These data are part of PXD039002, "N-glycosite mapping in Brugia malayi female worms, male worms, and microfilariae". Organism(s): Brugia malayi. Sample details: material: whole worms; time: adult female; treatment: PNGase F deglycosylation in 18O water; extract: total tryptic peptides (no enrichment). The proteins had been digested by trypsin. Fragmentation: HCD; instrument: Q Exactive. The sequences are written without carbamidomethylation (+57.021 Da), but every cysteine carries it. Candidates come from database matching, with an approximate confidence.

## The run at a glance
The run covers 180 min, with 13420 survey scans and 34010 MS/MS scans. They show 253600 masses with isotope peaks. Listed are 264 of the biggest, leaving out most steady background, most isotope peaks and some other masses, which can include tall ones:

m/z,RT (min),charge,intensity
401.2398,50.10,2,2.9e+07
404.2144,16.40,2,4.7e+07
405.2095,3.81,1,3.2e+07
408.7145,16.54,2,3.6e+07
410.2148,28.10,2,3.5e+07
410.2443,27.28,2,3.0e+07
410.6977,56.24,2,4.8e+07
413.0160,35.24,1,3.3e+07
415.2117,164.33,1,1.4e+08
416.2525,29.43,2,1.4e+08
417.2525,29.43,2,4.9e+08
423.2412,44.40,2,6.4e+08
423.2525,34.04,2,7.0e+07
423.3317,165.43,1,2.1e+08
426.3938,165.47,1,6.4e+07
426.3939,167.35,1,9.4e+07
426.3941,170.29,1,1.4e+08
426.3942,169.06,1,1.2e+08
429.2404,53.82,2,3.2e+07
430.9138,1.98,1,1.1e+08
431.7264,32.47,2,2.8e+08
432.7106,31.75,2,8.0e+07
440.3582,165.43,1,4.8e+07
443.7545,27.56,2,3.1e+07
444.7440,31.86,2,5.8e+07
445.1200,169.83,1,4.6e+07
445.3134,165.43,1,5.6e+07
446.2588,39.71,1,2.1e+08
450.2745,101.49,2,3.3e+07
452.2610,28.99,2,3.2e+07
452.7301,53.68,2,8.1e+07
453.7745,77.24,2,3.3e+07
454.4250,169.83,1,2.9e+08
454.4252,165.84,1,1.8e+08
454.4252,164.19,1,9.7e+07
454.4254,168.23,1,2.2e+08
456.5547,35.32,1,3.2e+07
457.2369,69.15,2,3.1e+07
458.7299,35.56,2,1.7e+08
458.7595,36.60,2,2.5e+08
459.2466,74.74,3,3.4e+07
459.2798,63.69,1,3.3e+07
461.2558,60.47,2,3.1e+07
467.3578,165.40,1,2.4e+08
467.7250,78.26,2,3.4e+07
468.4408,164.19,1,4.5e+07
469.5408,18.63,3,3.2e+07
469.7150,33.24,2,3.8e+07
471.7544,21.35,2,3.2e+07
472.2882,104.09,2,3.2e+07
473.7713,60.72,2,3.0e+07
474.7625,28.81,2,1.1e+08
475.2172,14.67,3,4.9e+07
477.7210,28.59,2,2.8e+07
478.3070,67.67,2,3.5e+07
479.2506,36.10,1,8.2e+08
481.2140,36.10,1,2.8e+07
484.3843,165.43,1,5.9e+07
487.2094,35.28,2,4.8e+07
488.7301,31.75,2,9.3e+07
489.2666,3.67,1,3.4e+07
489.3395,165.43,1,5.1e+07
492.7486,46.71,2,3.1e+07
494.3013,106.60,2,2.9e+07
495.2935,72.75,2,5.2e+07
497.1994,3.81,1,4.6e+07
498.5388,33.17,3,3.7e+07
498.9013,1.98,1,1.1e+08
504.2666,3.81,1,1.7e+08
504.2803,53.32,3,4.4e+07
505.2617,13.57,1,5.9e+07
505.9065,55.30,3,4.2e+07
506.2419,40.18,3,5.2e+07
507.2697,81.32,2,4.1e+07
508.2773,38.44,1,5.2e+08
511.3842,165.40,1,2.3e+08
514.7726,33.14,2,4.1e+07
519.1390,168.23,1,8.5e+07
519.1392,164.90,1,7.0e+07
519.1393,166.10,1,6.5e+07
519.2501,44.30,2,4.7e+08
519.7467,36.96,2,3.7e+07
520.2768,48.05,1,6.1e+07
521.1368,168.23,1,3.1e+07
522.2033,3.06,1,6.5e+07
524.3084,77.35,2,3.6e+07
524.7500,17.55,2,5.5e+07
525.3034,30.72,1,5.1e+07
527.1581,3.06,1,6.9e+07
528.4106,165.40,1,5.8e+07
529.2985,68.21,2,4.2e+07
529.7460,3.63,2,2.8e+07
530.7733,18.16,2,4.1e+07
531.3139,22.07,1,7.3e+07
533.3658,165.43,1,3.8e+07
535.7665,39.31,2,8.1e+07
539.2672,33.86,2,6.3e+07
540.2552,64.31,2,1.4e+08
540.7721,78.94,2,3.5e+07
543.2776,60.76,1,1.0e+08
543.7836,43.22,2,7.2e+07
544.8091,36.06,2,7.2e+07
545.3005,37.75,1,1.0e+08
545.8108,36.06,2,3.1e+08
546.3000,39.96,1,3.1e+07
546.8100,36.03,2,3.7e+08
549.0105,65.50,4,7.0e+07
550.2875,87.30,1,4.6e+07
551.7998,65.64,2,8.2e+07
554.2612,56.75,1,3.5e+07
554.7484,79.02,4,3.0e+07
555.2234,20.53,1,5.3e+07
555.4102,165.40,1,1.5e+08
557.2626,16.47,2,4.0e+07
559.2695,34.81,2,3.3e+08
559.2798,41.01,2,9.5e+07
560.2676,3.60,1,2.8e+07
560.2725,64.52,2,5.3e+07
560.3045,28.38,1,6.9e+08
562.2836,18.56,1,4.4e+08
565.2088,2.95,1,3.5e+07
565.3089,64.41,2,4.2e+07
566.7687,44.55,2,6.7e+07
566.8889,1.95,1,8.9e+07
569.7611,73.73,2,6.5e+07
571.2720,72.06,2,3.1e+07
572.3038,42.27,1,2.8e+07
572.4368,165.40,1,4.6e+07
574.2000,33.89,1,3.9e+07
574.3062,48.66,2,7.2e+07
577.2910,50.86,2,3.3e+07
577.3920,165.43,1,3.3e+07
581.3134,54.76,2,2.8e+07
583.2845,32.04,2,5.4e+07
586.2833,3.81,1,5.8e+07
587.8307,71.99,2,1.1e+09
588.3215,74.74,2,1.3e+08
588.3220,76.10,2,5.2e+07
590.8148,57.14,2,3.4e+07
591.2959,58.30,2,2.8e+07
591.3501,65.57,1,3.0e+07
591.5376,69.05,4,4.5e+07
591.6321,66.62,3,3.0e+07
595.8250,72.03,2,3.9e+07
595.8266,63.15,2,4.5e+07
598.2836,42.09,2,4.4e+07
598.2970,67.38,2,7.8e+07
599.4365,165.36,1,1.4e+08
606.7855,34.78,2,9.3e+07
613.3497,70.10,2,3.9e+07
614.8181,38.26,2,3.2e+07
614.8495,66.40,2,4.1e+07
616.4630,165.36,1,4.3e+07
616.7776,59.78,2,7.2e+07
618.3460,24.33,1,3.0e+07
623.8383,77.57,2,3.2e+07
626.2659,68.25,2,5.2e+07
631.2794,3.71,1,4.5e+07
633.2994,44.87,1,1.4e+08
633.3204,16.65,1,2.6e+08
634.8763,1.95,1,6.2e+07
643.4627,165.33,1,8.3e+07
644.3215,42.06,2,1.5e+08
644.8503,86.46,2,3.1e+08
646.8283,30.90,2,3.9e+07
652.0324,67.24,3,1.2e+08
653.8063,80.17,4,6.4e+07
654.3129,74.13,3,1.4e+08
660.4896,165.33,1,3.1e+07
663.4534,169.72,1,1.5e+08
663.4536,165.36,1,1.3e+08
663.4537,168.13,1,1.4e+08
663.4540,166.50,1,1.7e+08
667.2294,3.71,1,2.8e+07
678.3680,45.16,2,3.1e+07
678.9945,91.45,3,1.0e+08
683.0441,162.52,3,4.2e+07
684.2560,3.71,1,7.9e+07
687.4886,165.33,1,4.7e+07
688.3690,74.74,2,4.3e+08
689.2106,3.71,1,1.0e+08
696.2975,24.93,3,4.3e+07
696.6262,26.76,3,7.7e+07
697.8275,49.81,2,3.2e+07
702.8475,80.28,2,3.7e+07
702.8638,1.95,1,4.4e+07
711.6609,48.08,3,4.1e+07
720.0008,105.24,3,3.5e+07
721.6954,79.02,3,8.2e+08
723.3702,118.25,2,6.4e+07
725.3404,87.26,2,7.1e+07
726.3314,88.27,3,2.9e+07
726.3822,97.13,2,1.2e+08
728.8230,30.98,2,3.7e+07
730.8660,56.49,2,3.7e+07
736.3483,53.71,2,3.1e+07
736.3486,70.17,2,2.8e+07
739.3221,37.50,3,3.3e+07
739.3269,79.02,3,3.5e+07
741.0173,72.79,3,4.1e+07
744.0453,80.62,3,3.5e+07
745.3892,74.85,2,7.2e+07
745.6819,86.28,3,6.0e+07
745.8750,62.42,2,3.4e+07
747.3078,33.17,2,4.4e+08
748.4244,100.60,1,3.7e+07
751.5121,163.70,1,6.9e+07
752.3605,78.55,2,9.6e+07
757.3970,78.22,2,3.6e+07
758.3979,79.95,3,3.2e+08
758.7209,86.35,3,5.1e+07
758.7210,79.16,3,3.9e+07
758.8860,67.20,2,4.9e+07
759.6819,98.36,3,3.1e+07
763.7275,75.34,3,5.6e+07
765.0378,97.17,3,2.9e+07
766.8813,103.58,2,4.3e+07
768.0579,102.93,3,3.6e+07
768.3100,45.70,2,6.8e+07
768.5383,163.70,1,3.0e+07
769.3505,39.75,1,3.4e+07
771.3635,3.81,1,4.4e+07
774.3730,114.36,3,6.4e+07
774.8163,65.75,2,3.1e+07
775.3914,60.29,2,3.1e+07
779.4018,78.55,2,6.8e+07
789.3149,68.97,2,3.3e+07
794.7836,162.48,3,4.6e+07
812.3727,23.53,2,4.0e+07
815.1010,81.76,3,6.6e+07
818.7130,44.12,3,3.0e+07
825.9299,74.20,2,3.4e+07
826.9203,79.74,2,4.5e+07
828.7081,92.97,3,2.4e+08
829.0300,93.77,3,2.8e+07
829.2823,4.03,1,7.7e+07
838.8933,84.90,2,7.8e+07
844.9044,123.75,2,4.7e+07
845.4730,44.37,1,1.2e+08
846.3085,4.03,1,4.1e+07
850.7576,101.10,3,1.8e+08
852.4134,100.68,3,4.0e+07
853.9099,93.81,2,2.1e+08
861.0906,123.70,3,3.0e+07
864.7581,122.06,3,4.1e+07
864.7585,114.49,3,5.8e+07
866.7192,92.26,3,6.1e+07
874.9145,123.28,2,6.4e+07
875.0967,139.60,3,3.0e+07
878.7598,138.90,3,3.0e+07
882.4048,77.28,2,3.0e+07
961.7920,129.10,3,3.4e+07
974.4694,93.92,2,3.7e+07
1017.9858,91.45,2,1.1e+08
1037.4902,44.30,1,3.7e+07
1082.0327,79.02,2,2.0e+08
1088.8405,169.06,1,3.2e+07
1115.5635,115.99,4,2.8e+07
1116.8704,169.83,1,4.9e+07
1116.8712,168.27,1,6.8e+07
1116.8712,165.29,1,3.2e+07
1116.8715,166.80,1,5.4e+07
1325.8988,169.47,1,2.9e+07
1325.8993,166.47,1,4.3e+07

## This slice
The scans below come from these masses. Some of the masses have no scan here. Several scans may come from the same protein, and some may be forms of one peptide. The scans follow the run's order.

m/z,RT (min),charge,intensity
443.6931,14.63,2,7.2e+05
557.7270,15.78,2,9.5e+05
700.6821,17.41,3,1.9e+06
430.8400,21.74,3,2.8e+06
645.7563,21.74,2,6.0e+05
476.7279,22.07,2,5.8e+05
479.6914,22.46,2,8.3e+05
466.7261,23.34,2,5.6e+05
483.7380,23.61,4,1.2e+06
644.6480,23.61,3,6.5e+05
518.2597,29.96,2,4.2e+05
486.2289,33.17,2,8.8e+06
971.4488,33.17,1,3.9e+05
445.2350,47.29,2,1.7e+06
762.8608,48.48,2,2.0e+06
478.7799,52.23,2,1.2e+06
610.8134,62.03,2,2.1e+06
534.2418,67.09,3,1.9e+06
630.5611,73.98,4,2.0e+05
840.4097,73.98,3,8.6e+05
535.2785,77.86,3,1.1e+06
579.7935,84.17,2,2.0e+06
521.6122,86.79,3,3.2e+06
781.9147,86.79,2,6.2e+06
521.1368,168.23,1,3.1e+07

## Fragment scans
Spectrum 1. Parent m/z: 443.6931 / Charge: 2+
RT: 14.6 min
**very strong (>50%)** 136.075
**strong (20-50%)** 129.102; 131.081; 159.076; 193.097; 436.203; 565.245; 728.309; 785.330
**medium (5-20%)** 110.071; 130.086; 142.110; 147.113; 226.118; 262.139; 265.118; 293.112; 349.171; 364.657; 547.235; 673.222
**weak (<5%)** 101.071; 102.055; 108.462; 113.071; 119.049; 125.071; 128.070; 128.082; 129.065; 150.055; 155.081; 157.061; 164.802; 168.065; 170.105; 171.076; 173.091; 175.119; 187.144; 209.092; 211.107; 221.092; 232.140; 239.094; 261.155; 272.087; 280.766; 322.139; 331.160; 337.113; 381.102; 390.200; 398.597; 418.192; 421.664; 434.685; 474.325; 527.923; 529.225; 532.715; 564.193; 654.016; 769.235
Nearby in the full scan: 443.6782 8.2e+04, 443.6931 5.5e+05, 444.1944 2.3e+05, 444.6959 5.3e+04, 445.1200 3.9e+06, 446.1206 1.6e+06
Fragment matches:
- y1 +K, 147.113
- y2 +D, 262.139
- y3 +S, 349.171
- y4 +S, 436.203
- y5 +E, 565.245
- y6 +Y, 728.309
- y6 2+, 364.657
- y7 +G, 785.330
- b2 +TG, 159.076
- b3 +Y, 322.139
- y1-H2O, 129.102
- y1-NH3, 130.086
- y3-H2O, 331.160
- y4-H2O, 418.192
- y5-H2O, 547.235
- a2, 131.081
- prec-H2O 2+, 434.685
- int GY-CO, 193.097
- int GY, 221.092
- int YE-CO, 265.118
- int YE, 293.112
- Imm-E, 102.055
- Imm-Y, 136.075
Match: TGYESSDK
Reliability: 0.99
Runners-up: none in contention
From: Bm8157, isoform d (Bm8157, A0A1P6CDW2)

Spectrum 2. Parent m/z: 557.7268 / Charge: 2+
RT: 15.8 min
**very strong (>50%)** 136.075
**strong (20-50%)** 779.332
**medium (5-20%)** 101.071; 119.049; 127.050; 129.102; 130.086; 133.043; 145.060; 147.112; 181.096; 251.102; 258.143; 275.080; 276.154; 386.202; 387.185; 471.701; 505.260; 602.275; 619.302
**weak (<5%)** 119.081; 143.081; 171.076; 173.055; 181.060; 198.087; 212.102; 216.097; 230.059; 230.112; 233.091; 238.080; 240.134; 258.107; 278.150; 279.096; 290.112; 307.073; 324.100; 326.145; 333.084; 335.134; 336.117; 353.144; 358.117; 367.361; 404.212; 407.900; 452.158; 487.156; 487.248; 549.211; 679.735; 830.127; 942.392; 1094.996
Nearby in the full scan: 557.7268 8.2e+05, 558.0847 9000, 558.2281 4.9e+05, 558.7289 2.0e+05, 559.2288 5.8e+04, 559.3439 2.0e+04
Fragment matches:
- y1 +K, 147.112
- y2 +E, 276.154
- y3 +Q, 404.212
- y4 +T, 505.260
- y5 +N, 619.302
- y6 +C, 779.332
- y7 +Y, 942.392
- y7 2+, 471.701
- b2 +GD, 173.055
- b3 +Y, 336.117
- y1-H2O, 129.102
- y1-NH3, 130.086
- y2-H2O, 258.143
- y3-H2O, 386.202
- y3-NH3, 387.185
- y4-H2O, 487.248
- y5-NH3, 602.275
- a2, 145.060
- prec-NH3 2+, 549.211
- int NT-H2O, 198.087
- int TQ-H2O, 212.102
- int NT, 216.097
- int TQ, 230.112
- int DY-CO, 251.102
- int QE, 258.107
- int CN, 275.080
- int DY, 279.096
- int YC, 324.100
- Imm-Q, 101.071
- Imm-C(cam), 133.043
- Imm-Y, 136.075
Match: GDYCNTQEK
Reliability: 0.99
Runners-up: none in contention
From: Bm8327 (Bm8327, A0A4E9FLS2)

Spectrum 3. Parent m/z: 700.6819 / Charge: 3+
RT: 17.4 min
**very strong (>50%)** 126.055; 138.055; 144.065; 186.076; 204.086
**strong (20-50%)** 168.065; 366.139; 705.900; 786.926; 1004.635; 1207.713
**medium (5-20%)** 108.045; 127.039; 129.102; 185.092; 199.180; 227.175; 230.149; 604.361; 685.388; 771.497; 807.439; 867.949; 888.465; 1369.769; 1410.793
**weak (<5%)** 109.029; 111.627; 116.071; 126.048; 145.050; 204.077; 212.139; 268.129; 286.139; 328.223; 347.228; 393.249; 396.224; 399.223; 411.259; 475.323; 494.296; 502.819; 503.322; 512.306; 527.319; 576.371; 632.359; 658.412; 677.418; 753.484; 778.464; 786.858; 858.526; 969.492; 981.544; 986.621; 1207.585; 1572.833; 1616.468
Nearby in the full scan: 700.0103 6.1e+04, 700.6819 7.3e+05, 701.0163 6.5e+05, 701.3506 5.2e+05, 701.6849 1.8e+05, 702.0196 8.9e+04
Fragment matches:
- y3 +LSK, 347.228
- y4 +K, 475.323
- y5 +T, 576.371
- y6 +T, 677.418
- y7 +T, 778.464
- b2 +II, 227.175
- b3 +T, 328.223
- b6 +TTK, 658.412
- b7 +L, 771.497
- b8 +S, 858.526
- y1-H2O, 129.102
- b4-H2O, 411.259
- b5-H2O, 512.306
- b7-H2O, 753.484
- a2, 199.180
- oxonium HexNAc fragment, 138.055
- oxonium HexNAc fragment, 144.065
- oxonium HexNAc-2H2O, 168.065
- oxonium HexNAc-H2O, 186.076
- oxonium HexNAc, 204.086
- oxonium HexHexNAc, 366.139
- Y0 2+, 502.819
- Y1 2+, 604.361
- Y0, 1004.635
- Y1, 1207.713
- int TK-H2O, 212.139
- int TK, 230.149
- Y0 2+ 13C, 503.322
Match: IITTTKLSK with O-linked sugar of composition HexNAc3Hex3 (+1095.397 Da) (unlocalised)
Reliability: 0.90
Runners-up: none in contention
From: Bm8327 (Bm8327, A0A4E9FLS2)

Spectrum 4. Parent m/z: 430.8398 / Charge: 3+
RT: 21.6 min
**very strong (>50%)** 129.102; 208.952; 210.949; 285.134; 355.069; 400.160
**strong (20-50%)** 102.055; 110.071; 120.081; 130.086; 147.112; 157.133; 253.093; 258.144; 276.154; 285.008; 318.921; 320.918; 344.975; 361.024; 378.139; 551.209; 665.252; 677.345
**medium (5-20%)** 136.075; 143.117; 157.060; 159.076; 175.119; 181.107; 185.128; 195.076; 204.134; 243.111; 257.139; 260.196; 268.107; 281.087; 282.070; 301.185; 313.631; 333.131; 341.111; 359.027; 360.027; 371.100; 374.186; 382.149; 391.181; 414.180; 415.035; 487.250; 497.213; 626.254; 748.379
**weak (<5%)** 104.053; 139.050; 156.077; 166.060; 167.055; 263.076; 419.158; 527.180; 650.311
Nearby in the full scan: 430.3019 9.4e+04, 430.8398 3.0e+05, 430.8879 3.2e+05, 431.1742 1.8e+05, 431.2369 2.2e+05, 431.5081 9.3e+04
Fragment matches:
- y1 +K, 147.112
- y2 +E, 276.154
- y3 +D, 391.181
- y4 +C, 551.209
- y5 +N, 665.252
- y5 2+, 333.131
- b2 +FH, 285.134
- b3 +D, 400.160
- b4 +P, 497.213
- b5 +E, 626.254
- b5 2+, 313.631
- y1-H2O, 129.102
- y1-NH3, 130.086
- y2-H2O, 258.144
- b3-H2O, 382.149
- a2, 257.139
- Imm-E, 102.055
- Imm-H, 110.071
- Imm-F, 120.081
Match: FHDPENCDEK
Reliability: 0.99
Runners-up: none in contention
From: Bm8327 (Bm8327, A0A4E9FLS2)

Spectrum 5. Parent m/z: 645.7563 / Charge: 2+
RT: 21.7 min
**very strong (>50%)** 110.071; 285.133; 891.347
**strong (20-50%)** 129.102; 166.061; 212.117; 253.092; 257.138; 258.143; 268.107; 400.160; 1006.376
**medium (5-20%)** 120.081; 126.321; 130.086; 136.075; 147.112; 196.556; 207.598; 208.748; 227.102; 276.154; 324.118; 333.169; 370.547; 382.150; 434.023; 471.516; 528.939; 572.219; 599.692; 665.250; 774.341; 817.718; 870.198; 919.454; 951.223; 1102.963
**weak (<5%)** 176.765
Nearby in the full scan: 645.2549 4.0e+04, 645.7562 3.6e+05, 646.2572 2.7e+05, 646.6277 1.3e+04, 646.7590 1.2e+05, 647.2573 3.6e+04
Same neutral mass as scan 4, in a different charge state and at about the same time. Shared peaks include that scan's b2, b3, y1, y2 and y5.
Fragment matches:
- y1 +K, 147.112
- y2 +E, 276.154
- y5 +NCD, 665.250
- y7 +PE, 891.347
- y8 +D, 1006.376
- y9 2+ +H, 572.219
- b2 +FH, 285.133
- b3 +D, 400.160
- y1-H2O, 129.102
- y1-NH3, 130.086
- y2-H2O, 258.143
- b3-H2O, 382.150
- a2, 257.138
- int PE, 227.102
- int HD, 253.092
- Imm-H, 110.071
- Imm-F, 120.081
Match: FHDPENCDEK
Reliability: 0.99
Runners-up: none in contention
From: Bm8327 (Bm8327, A0A4E9FLS2)

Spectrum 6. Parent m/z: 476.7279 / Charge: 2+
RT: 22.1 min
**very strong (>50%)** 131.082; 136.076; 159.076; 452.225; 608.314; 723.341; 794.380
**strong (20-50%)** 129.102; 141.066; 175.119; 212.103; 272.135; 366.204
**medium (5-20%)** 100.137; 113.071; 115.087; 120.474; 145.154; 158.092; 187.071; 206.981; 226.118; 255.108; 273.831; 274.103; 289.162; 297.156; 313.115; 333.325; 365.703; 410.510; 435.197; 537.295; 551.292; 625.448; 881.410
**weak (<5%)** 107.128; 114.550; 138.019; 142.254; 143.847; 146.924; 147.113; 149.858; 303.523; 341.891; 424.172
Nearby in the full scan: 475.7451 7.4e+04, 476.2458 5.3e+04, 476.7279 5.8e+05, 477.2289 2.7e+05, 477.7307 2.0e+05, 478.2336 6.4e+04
Fragment matches:
- y1 +R, 175.119
- y2 +N, 289.162
- y3 +Y, 452.225
- y4 +V, 551.292
- y5 +G, 608.314
- y6 +D, 723.341
- y7 +A, 794.380
- y8 +S, 881.410
- b2 +AS, 159.076
- y1-NH3, 158.092
- y2-NH3, 272.135
- y3-NH3, 435.197
- b2-H2O, 141.066
- b3-H2O, 212.103
- a2, 131.082
- int AD, 187.071
- int SAD, 274.103
- Imm-Y, 136.076
Match: ASADGVYNR
Reliability: 0.99
Runners-up: none in contention
From: Bm2512 (bma-tppp-1, A0A0J9Y5E9)

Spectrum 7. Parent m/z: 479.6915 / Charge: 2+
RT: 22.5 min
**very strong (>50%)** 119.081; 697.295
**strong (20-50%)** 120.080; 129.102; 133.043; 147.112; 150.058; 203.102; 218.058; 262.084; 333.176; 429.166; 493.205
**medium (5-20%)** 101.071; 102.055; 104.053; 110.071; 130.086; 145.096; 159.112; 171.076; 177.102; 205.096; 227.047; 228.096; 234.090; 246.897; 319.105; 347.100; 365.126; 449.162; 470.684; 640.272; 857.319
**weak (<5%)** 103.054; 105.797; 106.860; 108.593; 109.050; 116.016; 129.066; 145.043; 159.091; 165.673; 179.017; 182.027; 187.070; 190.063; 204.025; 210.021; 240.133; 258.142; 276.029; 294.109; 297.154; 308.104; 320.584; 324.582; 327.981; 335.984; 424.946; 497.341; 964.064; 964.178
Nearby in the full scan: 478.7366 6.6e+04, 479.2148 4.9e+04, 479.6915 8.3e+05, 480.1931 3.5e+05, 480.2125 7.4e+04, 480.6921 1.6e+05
Fragment matches:
- y1 +K, 147.112
- y3 +GE, 333.176
- y4 +C, 493.205
- y5 +F, 640.272
- y6 +G, 697.295
- y7 +C, 857.319
- y7 2+, 429.166
- b2 +TC, 262.084
- b3 +G, 319.105
- y1-H2O, 129.102
- y1-NH3, 130.086
- y2-H2O, 258.142
- a2, 234.090
- prec-H2O 2+, 470.684
- int GF-CO, 177.102
- int GE, 187.070
- int CG-CO, 190.063
- int GF, 205.096
- int CG, 218.058
- int FC, 308.104
- int CGE, 347.100
- int CGF, 365.126
- Imm-E, 102.055
- Imm-F, 120.080
- Imm-C(cam), 133.043
Match: TCGFCGEK
Reliability: 0.99
Runners-up: none in contention
From: Bm8157, isoform d (Bm8157, A0A1P6CDW2)

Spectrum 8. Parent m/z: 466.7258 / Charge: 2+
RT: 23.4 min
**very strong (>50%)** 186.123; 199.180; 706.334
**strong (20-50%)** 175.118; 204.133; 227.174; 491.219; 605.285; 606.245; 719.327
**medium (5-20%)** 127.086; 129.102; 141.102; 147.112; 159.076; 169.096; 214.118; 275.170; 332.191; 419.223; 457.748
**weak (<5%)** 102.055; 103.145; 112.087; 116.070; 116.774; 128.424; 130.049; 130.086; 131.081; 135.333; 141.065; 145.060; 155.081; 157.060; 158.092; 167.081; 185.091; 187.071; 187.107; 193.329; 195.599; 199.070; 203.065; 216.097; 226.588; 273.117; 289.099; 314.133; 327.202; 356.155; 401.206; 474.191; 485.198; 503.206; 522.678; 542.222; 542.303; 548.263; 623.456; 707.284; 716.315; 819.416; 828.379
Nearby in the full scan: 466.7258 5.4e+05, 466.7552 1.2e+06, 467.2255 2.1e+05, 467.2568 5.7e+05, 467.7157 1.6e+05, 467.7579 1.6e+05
Fragment matches:
- y1 +R, 175.118
- y4 +SND, 491.219
- y5 +D, 606.245
- y6 +I, 719.327
- b2 +NV, 214.118
- b3 +I, 327.202
- y1-NH3, 158.092
- y2-NH3, 273.117
- y4-NH3, 474.191
- a2, 186.123
- Imm-R-NH3, 112.087
Match: NVIDSNDR
Reliability: 0.65
Runners-up: none in contention
From: Bm5834, isoform c (Bm5834, A0A1P6C5V9), if the peptide is right

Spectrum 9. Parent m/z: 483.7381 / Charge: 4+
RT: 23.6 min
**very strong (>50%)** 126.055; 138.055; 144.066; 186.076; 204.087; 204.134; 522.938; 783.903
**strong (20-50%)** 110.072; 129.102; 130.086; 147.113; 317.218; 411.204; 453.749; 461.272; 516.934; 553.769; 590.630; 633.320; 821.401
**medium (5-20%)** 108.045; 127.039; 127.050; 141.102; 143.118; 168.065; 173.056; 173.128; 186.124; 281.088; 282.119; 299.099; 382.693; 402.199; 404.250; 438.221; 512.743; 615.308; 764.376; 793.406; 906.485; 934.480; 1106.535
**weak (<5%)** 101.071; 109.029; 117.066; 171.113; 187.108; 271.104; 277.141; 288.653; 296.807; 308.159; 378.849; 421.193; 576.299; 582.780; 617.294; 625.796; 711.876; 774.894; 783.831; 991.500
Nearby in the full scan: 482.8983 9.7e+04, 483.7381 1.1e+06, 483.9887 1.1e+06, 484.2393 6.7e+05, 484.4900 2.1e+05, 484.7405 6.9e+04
Fragment matches:
- y1 +K, 147.113
- y2 +G, 204.134
- y3 +I, 317.218
- y4 +S, 404.250
- y5 +G, 461.272
- y6 +D, 576.299
- y6 2+, 288.653
- y7 +G, 633.320
- y14 2+, 711.876
- b3 +SGH, 282.119
- b4 +R, 438.221
- b7 +PTQ, 764.376
- b7 2+, 382.693
- b8 +G, 821.401
- b8 2+, 411.204
- b9 +I, 934.480
- b10 +G, 991.500
- b11 +D, 1106.535
- b11 2+, 553.769
- b13 2+ +GS, 625.796
- y1-H2O, 129.102
- y1-NH3, 130.086
- y2-H2O, 186.124
- y2-NH3, 187.108
- y7-H2O, 615.308
- y7-H2O 2+, 308.159
- b2-H2O, 127.050
- b4-NH3, 421.193
- b8-H2O 2+, 402.199
- a2, 117.066
- a8, 793.406
- a9, 906.485
- oxonium HexNAc fragment, 138.055
- oxonium HexNAc fragment, 144.066
- oxonium HexNAc-2H2O, 168.065
- oxonium HexNAc-H2O, 186.076
- oxonium HexNAc, 204.087
- Y0 3+, 522.938
- Y1 3+, 590.630
- Y0 2+, 783.903
- int GI-CO, 143.118
- int GI, 171.113
- int GD, 173.056
- Imm-Q, 101.071
- Imm-H, 110.072
Match: SGHRPTQGIGDGSIGK, carrying O-linked sugar of composition HexNAc1Hex1 (+365.132 Da) at an undetermined site
Reliability: 0.90
Runners-up: none in contention
From: Bm8157, isoform d (Bm8157, A0A1P6CDW2)

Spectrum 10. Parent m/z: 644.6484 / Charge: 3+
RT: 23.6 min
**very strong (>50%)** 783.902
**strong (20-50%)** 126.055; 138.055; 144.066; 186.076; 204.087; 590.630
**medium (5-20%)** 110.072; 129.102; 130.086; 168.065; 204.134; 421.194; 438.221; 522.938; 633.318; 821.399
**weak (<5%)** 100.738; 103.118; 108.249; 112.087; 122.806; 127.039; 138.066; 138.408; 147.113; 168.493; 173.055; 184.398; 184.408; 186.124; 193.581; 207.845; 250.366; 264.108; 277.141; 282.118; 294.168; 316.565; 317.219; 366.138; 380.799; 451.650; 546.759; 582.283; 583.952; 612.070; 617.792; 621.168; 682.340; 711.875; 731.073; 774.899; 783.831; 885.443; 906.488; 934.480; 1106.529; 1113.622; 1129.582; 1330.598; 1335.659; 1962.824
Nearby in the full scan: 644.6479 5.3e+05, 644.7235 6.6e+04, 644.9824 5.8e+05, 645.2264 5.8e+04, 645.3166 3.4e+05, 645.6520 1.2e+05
Fragment matches:
- y1 +K, 147.113
- y2 +G, 204.134
- y3 +I, 317.219
- y7, 633.318
- y12, 1129.582
- y14 2+ +HR, 711.875
- b3 +SGH, 282.118
- b4 +R, 438.221
- b8, 821.399
- b9 +I, 934.480
- b11 +GD, 1106.529
- b12 2+ +G, 582.283
- b14 2+ +SI, 682.340
- y1-H2O, 129.102
- y1-NH3, 130.086
- y2-H2O, 186.124
- b3-H2O, 264.108
- b4-NH3, 421.194
- a9, 906.488
- oxonium HexNAc fragment, 138.055
- oxonium HexNAc fragment, 144.066
- oxonium HexNAc-2H2O, 168.065
- oxonium HexNAc-H2O, 186.076
- oxonium HexNAc, 204.087
- oxonium HexHexNAc, 366.138
- Y0 3+, 522.938
- Y1 3+, 590.630
- Y0 2+, 783.902
- Y1 2+, 885.443
- int GD, 173.055
- int HR, 294.168
- Imm-H, 110.072
- Imm-R-NH3, 112.087
Match: SGHRPTQGIGDGSIGK and O-linked sugar of composition HexNAc1Hex1 (+365.132 Da), position not fixed by the fragments
Reliability: 0.90
Runners-up: none in contention
From: Bm8157, isoform d (Bm8157, A0A1P6CDW2)

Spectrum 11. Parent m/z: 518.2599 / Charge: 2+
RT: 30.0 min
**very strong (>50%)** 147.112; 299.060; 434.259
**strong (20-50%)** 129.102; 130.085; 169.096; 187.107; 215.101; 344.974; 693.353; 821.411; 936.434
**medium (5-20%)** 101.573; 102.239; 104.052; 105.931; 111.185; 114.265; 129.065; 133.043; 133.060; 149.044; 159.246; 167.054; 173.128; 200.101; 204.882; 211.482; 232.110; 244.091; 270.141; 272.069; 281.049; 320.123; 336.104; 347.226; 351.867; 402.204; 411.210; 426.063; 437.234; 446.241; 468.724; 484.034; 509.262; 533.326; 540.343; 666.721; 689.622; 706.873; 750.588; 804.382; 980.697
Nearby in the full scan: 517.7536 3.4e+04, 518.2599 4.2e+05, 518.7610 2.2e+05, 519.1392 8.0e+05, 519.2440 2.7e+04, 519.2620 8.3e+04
Fragment matches:
- y1 +K, 147.112
- y3 +SI, 347.226
- y4 +S, 434.259
- y5 +V, 533.326
- y6 +C, 693.353
- y7 +Q, 821.411
- y7 2+, 411.210
- y8 +D, 936.434
- y8 2+, 468.724
- b2 +VD, 215.101
- y1-H2O, 129.102
- y1-NH3, 130.085
- y7-NH3, 804.382
- y7-H2O 2+, 402.204
- a2, 187.107
- int DQ, 244.091
- Imm-C(cam), 133.043
Match: VDQCVSSIK
Reliability: 0.99
Runners-up: none in contention
From: Bm5834, isoform c (Bm5834, A0A1P6C5V9)

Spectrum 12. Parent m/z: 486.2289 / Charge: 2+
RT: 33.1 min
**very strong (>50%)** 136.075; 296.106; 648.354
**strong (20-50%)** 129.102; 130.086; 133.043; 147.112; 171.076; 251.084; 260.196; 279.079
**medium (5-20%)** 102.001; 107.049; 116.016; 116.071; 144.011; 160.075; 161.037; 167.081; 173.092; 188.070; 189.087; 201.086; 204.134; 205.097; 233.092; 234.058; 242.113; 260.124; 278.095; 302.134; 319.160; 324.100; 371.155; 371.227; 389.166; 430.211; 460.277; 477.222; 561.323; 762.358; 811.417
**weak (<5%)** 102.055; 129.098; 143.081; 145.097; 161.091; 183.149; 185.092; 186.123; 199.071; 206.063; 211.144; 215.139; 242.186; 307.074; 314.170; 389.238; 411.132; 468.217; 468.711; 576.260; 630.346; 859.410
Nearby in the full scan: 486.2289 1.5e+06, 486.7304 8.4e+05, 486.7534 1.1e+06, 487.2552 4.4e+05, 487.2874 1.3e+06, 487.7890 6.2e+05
Fragment matches:
- y1 +K, 147.112
- y2 +L, 260.196
- y3 +E, 389.238
- y4 +A, 460.277
- y5 +T, 561.323
- y6 +S, 648.354
- y7 +Y, 811.417
- b2 +CY, 324.100
- b3 +S, 411.132
- y1-H2O, 129.102
- y1-NH3, 130.086
- y2-H2O, 242.186
- y3-H2O, 371.227
- y6-H2O, 630.346
- a1, 133.043
- a2, 296.106
- prec-H2O 2+, 477.222
- int TA-CO, 145.097
- int ST-CO, 161.091
- int ST-H2O, 171.076
- int TA, 173.092
- int ST, 189.087
- int AE, 201.086
- int STA-H2O, 242.113
- int STA, 260.124
- int TAE, 302.134
- int AEL, 314.170
- int STAE, 389.166
- Imm-E, 102.055
- Imm-Y, 136.075
Match: CYSTAELK
Reliability: 0.99
Runners-up: none in contention
From: Bm8327 (Bm8327, A0A4E9FLS2)

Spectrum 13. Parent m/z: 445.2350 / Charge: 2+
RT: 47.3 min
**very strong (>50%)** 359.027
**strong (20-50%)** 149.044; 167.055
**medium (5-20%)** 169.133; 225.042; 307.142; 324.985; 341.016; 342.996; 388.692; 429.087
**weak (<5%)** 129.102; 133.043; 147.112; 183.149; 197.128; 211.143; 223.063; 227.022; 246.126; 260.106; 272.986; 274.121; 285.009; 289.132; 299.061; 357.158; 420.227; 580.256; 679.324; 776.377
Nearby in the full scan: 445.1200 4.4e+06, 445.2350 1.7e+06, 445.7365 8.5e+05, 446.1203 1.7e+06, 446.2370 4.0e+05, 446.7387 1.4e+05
Fragment matches:
- y1 +K, 147.112
- y2 +C, 307.142
- y3 +I, 420.227
- y4 +C, 580.256
- y5 +V, 679.324
- y6 +P, 776.377
- y6 2+, 388.692
- b2 +LP, 211.143
- y1-H2O, 129.102
- y2-H2O, 289.132
- a2, 183.149
- Imm-C(cam), 133.043
Match: LPVCICK
Reliability: 0.90
Runners-up: none in contention
From: Bm8327 (Bm8327, A0A4E9FLS2)

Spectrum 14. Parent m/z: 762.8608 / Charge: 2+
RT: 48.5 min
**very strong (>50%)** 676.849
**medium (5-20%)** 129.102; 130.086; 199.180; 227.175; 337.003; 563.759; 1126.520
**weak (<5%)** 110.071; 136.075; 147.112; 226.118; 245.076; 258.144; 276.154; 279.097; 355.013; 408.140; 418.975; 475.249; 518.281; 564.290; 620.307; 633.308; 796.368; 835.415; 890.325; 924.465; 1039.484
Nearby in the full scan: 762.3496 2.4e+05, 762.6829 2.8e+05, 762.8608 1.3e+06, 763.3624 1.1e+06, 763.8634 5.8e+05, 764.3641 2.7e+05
Fragment matches: none
Match: unassigned

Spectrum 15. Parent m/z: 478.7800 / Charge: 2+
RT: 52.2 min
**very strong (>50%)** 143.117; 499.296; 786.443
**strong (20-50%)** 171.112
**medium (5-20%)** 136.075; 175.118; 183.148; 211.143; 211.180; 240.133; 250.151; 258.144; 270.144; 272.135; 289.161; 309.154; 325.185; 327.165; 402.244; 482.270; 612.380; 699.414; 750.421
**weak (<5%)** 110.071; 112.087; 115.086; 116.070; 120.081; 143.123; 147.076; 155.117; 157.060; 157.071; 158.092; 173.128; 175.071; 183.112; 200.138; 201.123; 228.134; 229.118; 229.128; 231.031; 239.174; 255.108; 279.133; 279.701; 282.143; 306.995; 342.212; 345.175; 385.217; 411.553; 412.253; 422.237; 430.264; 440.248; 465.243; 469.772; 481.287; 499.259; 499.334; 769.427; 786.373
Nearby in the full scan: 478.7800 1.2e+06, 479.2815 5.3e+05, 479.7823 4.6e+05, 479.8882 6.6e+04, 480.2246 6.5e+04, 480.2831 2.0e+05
Fragment matches:
- y1 +R, 175.118
- y2 +N, 289.161
- y3 +L, 402.244
- y4 +P, 499.296
- y4 2+, 250.151
- y5 +L, 612.380
- y6 +S, 699.414
- y7 +S, 786.443
- b2 +GI, 171.112
- b3 +S, 258.144
- b4 +S, 345.175
- y1-NH3, 158.092
- y2-NH3, 272.135
- y3-NH3, 385.217
- y4-H2O, 481.287
- y4-NH3, 482.270
- b3-H2O, 240.133
- b4-H2O, 327.165
- b5-H2O, 440.248
- a2, 143.117
- prec-H2O 2+, 469.772
- int SS-CO, 147.076
- int SS-H2O, 157.060
- int IS-CO, 173.128
- int SS, 175.071
- int IS-H2O, 183.112
- int LP-CO, 183.148
- int LN-CO, 200.138
- int IS, 201.123
- int LP, 211.143
- int LN, 228.134
- int PLN, 325.185
- Imm-R-NH3, 112.087
Match: GISSLPLNR
Reliability: 0.99
Runners-up: none in contention
From: Bm8157, isoform d (Bm8157, A0A1P6CDW2)

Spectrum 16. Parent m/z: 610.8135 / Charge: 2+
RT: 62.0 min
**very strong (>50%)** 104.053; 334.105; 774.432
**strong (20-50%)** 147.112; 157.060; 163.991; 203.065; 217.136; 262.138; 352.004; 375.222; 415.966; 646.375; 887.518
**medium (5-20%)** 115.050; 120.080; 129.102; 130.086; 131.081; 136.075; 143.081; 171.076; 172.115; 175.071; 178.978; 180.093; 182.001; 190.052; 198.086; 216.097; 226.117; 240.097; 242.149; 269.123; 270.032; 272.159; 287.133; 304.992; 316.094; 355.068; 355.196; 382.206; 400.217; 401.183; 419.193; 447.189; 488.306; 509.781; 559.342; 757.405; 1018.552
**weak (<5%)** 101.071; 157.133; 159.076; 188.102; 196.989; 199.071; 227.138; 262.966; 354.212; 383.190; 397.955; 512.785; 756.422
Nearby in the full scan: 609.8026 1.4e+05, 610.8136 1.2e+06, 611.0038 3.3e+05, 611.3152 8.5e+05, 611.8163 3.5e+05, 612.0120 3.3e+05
Fragment matches:
- y1 +K, 147.112
- y2 +D, 262.138
- y3 +I, 375.222
- y4 +I, 488.306
- y5 +A, 559.342
- y6 +S, 646.375
- y7 +Q, 774.432
- y8 +I, 887.518
- y9 +M, 1018.552
- y9 2+, 509.781
- b2 +SD, 203.065
- b3 +M, 334.105
- b4 +I, 447.189
- y1-H2O, 129.102
- y1-NH3, 130.086
- y7-H2O, 756.422
- y7-NH3, 757.405
- b3-H2O, 316.094
- a2, 175.071
- a4, 419.193
- int SA-CO, 131.081
- int SA, 159.076
- int QS-CO, 188.102
- int QS-H2O, 198.086
- int QS, 216.097
- int IQ, 242.149
- int QSA-H2O, 269.123
- int SAI, 272.159
- int QSA, 287.133
- int IQSA, 400.217
- Imm-Q, 101.071
- Imm-M, 104.053
Match: SDMIQSAIIDK
Reliability: 0.99
Runners-up: none in contention
From: Bm8157, isoform d (Bm8157, A0A1P6CDW2)

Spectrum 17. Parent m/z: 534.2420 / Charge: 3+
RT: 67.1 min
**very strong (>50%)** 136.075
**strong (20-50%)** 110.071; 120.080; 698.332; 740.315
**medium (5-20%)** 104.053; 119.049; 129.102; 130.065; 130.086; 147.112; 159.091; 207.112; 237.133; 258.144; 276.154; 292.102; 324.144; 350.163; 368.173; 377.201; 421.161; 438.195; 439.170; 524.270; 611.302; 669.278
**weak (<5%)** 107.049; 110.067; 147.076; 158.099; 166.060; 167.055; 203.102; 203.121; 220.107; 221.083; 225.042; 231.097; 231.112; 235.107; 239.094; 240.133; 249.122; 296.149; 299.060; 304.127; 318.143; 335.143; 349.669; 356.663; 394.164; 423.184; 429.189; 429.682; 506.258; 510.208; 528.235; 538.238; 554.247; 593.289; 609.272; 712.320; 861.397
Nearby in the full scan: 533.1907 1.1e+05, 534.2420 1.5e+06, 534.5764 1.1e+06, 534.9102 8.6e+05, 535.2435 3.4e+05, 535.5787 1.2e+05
Fragment matches:
- y1 +K, 147.112
- y2 +E, 276.154
- y3 +T, 377.201
- y4 +F, 524.270
- y5 +S, 611.302
- y6 +S, 698.332
- y6 2+, 349.669
- y7 +Y, 861.397
- b2 +MV, 231.112
- b3 +H, 368.173
- b4 +W, 554.247
- b5 +D, 669.278
- b5 2+, 335.143
- b6 +A, 740.315
- y1-H2O, 129.102
- y1-NH3, 130.086
- y2-H2O, 258.144
- y4-H2O, 506.258
- y5-H2O, 593.289
- b3-H2O, 350.163
- a2, 203.121
- a6, 712.320
- prec-H2O 3+, 528.235
- int TE-CO, 203.102
- int AY-CO, 207.112
- int TE, 231.097
- int AY, 235.107
- int VH, 237.133
- int FT, 249.122
- int HW-CO, 296.149
- int HW, 324.144
- int SSFT, 423.184
- int HWD, 439.170
- int HWDA, 510.208
- int VHWD, 538.238
- Imm-M, 104.053
- Imm-H, 110.071
- Imm-F, 120.080
- Imm-Y, 136.075
- Imm-W, 159.091
Match: MVHWDAYSSFTEK
Reliability: 0.99
Runners-up: none in contention
From: Bm8327 (Bm8327, A0A4E9FLS2)

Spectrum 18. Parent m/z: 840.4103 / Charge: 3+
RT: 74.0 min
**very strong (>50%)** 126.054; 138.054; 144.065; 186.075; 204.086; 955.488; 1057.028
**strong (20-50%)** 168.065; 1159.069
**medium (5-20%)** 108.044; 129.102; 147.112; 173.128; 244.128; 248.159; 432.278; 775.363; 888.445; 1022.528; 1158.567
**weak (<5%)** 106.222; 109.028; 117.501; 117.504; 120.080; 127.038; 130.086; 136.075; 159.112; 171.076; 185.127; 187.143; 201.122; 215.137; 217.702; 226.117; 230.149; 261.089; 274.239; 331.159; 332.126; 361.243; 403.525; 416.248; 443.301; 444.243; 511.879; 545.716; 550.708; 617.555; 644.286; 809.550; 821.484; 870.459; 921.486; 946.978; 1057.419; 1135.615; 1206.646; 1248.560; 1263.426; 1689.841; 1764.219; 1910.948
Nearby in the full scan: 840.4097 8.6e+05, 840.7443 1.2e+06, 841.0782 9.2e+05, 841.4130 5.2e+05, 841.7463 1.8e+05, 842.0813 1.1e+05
Fragment matches:
- y1 +K, 147.112
- y2 +T, 248.159
- y3 +L, 361.243
- y4 +A, 432.278
- y9, 921.486
- y10 +T, 1022.528
- y11 +L, 1135.615
- y12 +A, 1206.646
- b2 +KD, 244.128
- b3 +S, 331.159
- b4 +I, 444.243
- b7 +MEA, 775.363
- b8 +L, 888.445
- y1-H2O, 129.102
- y1-NH3, 130.086
- y2-H2O, 230.149
- b2-H2O, 226.117
- a4, 416.248
- oxonium HexNAc fragment, 138.054
- oxonium HexNAc fragment, 144.065
- oxonium HexNAc-2H2O, 168.065
- oxonium HexNAc-H2O, 186.075
- oxonium HexNAc, 204.086
- Y0 2+, 955.488
- Y1 2+, 1057.028
- int SI-CO, 173.128
- int AL, 185.127
- int LT-CO, 187.143
- int SI, 201.122
- int LT, 215.137
- int ME, 261.089
- int MEA, 332.126
Match: KDSIMEALTSDSSIALTK with O-linked sugar of composition HexNAc3 (+609.238 Da) (unlocalised)
Reliability: 0.90
Runners-up: none in contention
From: Bm8327 (Bm8327, A0A4E9FLS2)

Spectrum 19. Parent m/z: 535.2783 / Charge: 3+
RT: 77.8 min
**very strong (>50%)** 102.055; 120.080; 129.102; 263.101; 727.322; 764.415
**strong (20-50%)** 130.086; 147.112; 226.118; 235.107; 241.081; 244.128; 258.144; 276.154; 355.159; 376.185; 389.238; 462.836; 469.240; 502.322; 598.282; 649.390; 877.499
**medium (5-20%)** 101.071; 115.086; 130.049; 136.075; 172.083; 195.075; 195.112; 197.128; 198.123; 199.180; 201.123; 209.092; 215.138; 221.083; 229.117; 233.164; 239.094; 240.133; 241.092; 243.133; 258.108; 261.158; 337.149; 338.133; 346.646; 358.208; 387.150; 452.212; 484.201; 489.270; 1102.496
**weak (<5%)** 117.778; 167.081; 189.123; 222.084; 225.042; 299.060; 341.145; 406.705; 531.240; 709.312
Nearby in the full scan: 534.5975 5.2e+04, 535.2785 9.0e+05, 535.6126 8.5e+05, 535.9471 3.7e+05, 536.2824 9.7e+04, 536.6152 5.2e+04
Fragment matches:
- y1 +K, 147.112
- y2 +E, 276.154
- y3 +I, 389.238
- y4 +I, 502.322
- y5 +F, 649.390
- y6 +D, 764.415
- y7 +L, 877.499
- b2 +KD, 244.128
- b4 +PQ, 469.240
- b5 +E, 598.282
- b6 +E, 727.322
- b9 +LDF, 1102.496
- y1-H2O, 129.102
- y1-NH3, 130.086
- y2-H2O, 258.144
- b2-H2O, 226.118
- b4-NH3, 452.212
- b6-H2O, 709.312
- b6-H2O 2+, 355.159
- int LD-CO, 201.123
- int EL-CO, 215.138
- int LD, 229.117
- int FI-CO, 233.164
- int DF-CO, 235.107
- int EL, 243.133
- int QE, 258.108
- int FI, 261.158
- int DF, 263.101
- int DPQ, 341.145
- int LDF, 376.185
- int QEE, 387.150
- int PQEE, 484.201
- int LDFI, 489.270
- Imm-Q, 101.071
- Imm-E, 102.055
- Imm-F, 120.080
Match: KDPQEELDFIIEK
Reliability: 0.99
Runners-up: none in contention
From: Bm2512 (bma-tppp-1, A0A0J9Y5E9)

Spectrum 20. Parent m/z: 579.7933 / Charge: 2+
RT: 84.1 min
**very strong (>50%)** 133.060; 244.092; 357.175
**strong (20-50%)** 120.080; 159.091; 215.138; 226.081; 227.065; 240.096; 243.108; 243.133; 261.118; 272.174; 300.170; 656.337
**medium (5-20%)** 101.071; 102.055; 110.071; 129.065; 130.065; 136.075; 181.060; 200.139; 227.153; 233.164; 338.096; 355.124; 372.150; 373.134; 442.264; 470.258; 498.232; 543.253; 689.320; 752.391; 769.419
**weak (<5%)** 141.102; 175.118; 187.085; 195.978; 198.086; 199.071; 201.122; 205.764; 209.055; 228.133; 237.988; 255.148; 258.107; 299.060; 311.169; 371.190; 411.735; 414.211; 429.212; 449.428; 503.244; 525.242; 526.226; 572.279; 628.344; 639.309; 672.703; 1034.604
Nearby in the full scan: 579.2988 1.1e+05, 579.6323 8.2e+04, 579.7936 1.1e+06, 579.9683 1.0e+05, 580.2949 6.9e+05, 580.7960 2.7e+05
Fragment matches:
- y1 +N, 133.060
- y2 +Q, 261.118
- y4 +LE, 503.244
- y5 +W, 689.320
- b2 +IE, 243.133
- b3 +N, 357.175
- b4 +I, 470.258
- b5 +W, 656.337
- b6 +L, 769.419
- y2-H2O, 243.108
- y2-NH3, 244.092
- y3-H2O, 372.150
- y3-NH3, 373.134
- b5-NH3, 639.309
- b6-NH3, 752.391
- a2, 215.138
- a4, 442.264
- a5, 628.344
- int NI-CO, 200.139
- int NI, 228.133
- int EQ-H2O, 240.096
- int EQ, 258.107
- int IW-CO, 272.174
- int IW, 300.170
- int LEQ, 371.190
- int NIW, 414.211
- int WLE, 429.212
- int ENIW, 543.253
- Imm-Q, 101.071
- Imm-E, 102.055
- Imm-W, 159.091
Match: IENIWLEQN
Reliability: 0.99
Runners-up: none in contention
From: Bm8327 (Bm8327, A0A4E9FLS2)

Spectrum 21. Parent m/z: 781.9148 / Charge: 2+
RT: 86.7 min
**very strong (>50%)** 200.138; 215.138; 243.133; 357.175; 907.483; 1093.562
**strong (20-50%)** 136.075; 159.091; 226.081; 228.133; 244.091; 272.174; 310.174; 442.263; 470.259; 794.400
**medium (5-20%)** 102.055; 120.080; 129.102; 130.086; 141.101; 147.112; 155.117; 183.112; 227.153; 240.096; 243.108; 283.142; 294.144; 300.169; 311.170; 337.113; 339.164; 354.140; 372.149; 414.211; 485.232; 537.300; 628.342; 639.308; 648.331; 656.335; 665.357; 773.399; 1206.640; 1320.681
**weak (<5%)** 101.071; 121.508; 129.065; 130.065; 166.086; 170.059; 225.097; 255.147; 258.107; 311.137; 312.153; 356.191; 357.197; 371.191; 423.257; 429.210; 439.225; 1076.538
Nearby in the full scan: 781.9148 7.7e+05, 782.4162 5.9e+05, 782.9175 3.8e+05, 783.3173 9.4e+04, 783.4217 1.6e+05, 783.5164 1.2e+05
Against scan 20, the neutral mass is about 404.24 Da heavier. Recurring here: that scan's b2, b3, b4 and b5. Moved by the same mass: scan 20's y1 to 537.300 (y4 here), y2 to 665.357 (y5 here), y4 to 907.483 (y7 here), y5 to 1093.562 (y8 here).
Fragment matches:
- y1 +K, 147.112
- y2 +Y, 310.174
- y3 +I, 423.257
- y4 +N, 537.300
- y5 +Q, 665.357
- y6 +E, 794.400
- y7 +L, 907.483
- y8 +W, 1093.562
- y9 +I, 1206.640
- y10 +N, 1320.681
- b2 +IE, 243.133
- b3 +N, 357.175
- b4 +I, 470.259
- b5 +W, 656.335
- y1-H2O, 129.102
- y1-NH3, 130.086
- y5-NH3, 648.331
- y8-NH3, 1076.538
- b3-H2O, 339.164
- b5-NH3, 639.308
- a2, 215.138
- a4, 442.263
- a5, 628.342
- prec-NH3 2+, 773.399
- int NI-CO, 200.138
- int EN-H2O, 226.081
- int NI, 228.133
- int EQ-H2O, 240.096
- int QN, 243.108
- int EN, 244.091
- int EQ, 258.107
- int IW-CO, 272.174
- int IW, 300.169
- int EQN-H2O, 354.140
- int QNI, 356.191
- int LEQ, 371.191
- int EQN, 372.149
- int NIW, 414.211
- int WLE, 429.210
- int LEQN, 485.232
- Imm-Q, 101.071
- Imm-E, 102.055
- Imm-Y, 136.075
- Imm-W, 159.091
Match: IENIWLEQNIYK
Reliability: 0.99
Runners-up: none in contention
From: Bm8327 (Bm8327, A0A4E9FLS2)

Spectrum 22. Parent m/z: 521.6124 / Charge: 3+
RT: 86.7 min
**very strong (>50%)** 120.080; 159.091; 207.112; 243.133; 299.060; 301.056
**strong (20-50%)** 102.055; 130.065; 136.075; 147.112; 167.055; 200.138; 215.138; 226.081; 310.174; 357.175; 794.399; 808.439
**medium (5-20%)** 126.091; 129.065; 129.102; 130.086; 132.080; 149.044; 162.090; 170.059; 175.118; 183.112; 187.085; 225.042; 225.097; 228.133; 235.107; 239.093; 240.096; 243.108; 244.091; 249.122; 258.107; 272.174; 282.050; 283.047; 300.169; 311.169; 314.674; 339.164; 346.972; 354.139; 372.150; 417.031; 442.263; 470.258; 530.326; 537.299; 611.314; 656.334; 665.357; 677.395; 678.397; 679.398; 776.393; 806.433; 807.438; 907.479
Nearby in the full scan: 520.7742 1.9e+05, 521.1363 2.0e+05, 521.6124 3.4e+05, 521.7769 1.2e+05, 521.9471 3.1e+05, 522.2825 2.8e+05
The same neutral mass as scan 21, in a different charge state and at about the same time. The peaks in common include scan 21's b4, b5, y1, y2, y4, y5, y6 and y7.
Fragment matches:
- y1 +K, 147.112
- y2 +Y, 310.174
- y4 +NI, 537.299
- y5 +Q, 665.357
- y6 +E, 794.399
- y7 +L, 907.479
- b2 +IE, 243.133
- b3 +N, 357.175
- b4 +I, 470.258
- b5 +W, 656.334
- y1-H2O, 129.102
- y1-NH3, 130.086
- y6-H2O, 776.393
- b3-H2O, 339.164
- a2, 215.138
- a4, 442.263
- int EQN-H2O, 354.139
- int EQN, 372.150
- Imm-E, 102.055
- Imm-Y, 136.075
- Imm-W, 159.091
Match: IENIWLEQNIYK
Reliability: 0.99
Runners-up: none in contention
From: Bm8327 (Bm8327, A0A4E9FLS2)

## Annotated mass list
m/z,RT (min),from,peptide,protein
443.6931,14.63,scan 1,TGYESSDK,"Bm8157, isoform d (A0A1P6CDW2)"
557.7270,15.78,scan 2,GDYCNTQEK,Bm8327 (A0A4E9FLS2)
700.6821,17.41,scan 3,"IITTTKLSK plus O-linked sugar of composition HexNAc3Hex3 (+1095.397 Da), site not determined",Bm8327 (A0A4E9FLS2)
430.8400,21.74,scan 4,FHDPENCDEK,Bm8327 (A0A4E9FLS2)
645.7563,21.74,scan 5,FHDPENCDEK,Bm8327 (A0A4E9FLS2)
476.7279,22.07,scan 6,ASADGVYNR,bma-tppp-1
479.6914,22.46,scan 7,TCGFCGEK,"Bm8157, isoform d (A0A1P6CDW2)"
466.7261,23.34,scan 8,NVIDSNDR (uncertain),"Bm5834, isoform c (A0A1P6C5V9), if the peptide is right"
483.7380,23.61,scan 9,"SGHRPTQGIGDGSIGK plus O-linked sugar of composition HexNAc1Hex1 (+365.132 Da), site not determined","Bm8157, isoform d (A0A1P6CDW2)"
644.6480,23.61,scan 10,"SGHRPTQGIGDGSIGK, carrying O-linked sugar of composition HexNAc1Hex1 (+365.132 Da) at an undetermined site","Bm8157, isoform d (A0A1P6CDW2)"
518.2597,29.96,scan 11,VDQCVSSIK,"Bm5834, isoform c (A0A1P6C5V9)"
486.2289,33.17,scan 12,CYSTAELK,Bm8327 (A0A4E9FLS2)
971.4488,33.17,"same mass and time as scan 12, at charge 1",CYSTAELK,Bm8327 (A0A4E9FLS2)
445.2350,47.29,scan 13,LPVCICK,Bm8327 (A0A4E9FLS2)
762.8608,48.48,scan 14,unlabelled,-
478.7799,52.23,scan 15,GISSLPLNR,"Bm8157, isoform d (A0A1P6CDW2)"
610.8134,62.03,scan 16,SDMIQSAIIDK,"Bm8157, isoform d (A0A1P6CDW2)"
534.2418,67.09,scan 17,MVHWDAYSSFTEK,Bm8327 (A0A4E9FLS2)
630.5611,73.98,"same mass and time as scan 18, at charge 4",KDSIMEALTSDSSIALTK with O-linked sugar of composition HexNAc3 (+609.238 Da) (unlocalised),Bm8327 (A0A4E9FLS2)
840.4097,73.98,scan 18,"KDSIMEALTSDSSIALTK, carrying O-linked sugar of composition HexNAc3 (+609.238 Da) at an undetermined site",Bm8327 (A0A4E9FLS2)
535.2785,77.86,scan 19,KDPQEELDFIIEK,bma-tppp-1
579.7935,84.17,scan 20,IENIWLEQN,Bm8327 (A0A4E9FLS2)
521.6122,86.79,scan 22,IENIWLEQNIYK,Bm8327 (A0A4E9FLS2)
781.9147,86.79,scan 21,IENIWLEQNIYK,Bm8327 (A0A4E9FLS2)
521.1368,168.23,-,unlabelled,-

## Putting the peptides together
- Scans 1, 7, 9, 10, 15 and 16: 5 peptides of Bm8157, isoform d (Bm8157, A0A1P6CDW2). These scans cover residues 157-167, 227-235, 329-336, 389-396 and 405-420 of its 503 residues.
- Scans 2, 3, 4, 5, 12, 13, 17, 18, 20, 21 and 22: 9 peptides of Bm8327 (Bm8327, A0A4E9FLS2). These scans cover residues 1-13, 46-53, 83-120 and 124-150 of its 352 residues.
- Scans 6 and 19: 2 peptides of Bm2512 (bma-tppp-1, A0A0J9Y5E9). These scans cover residues 105-117 and 132-140 of its 194 residues.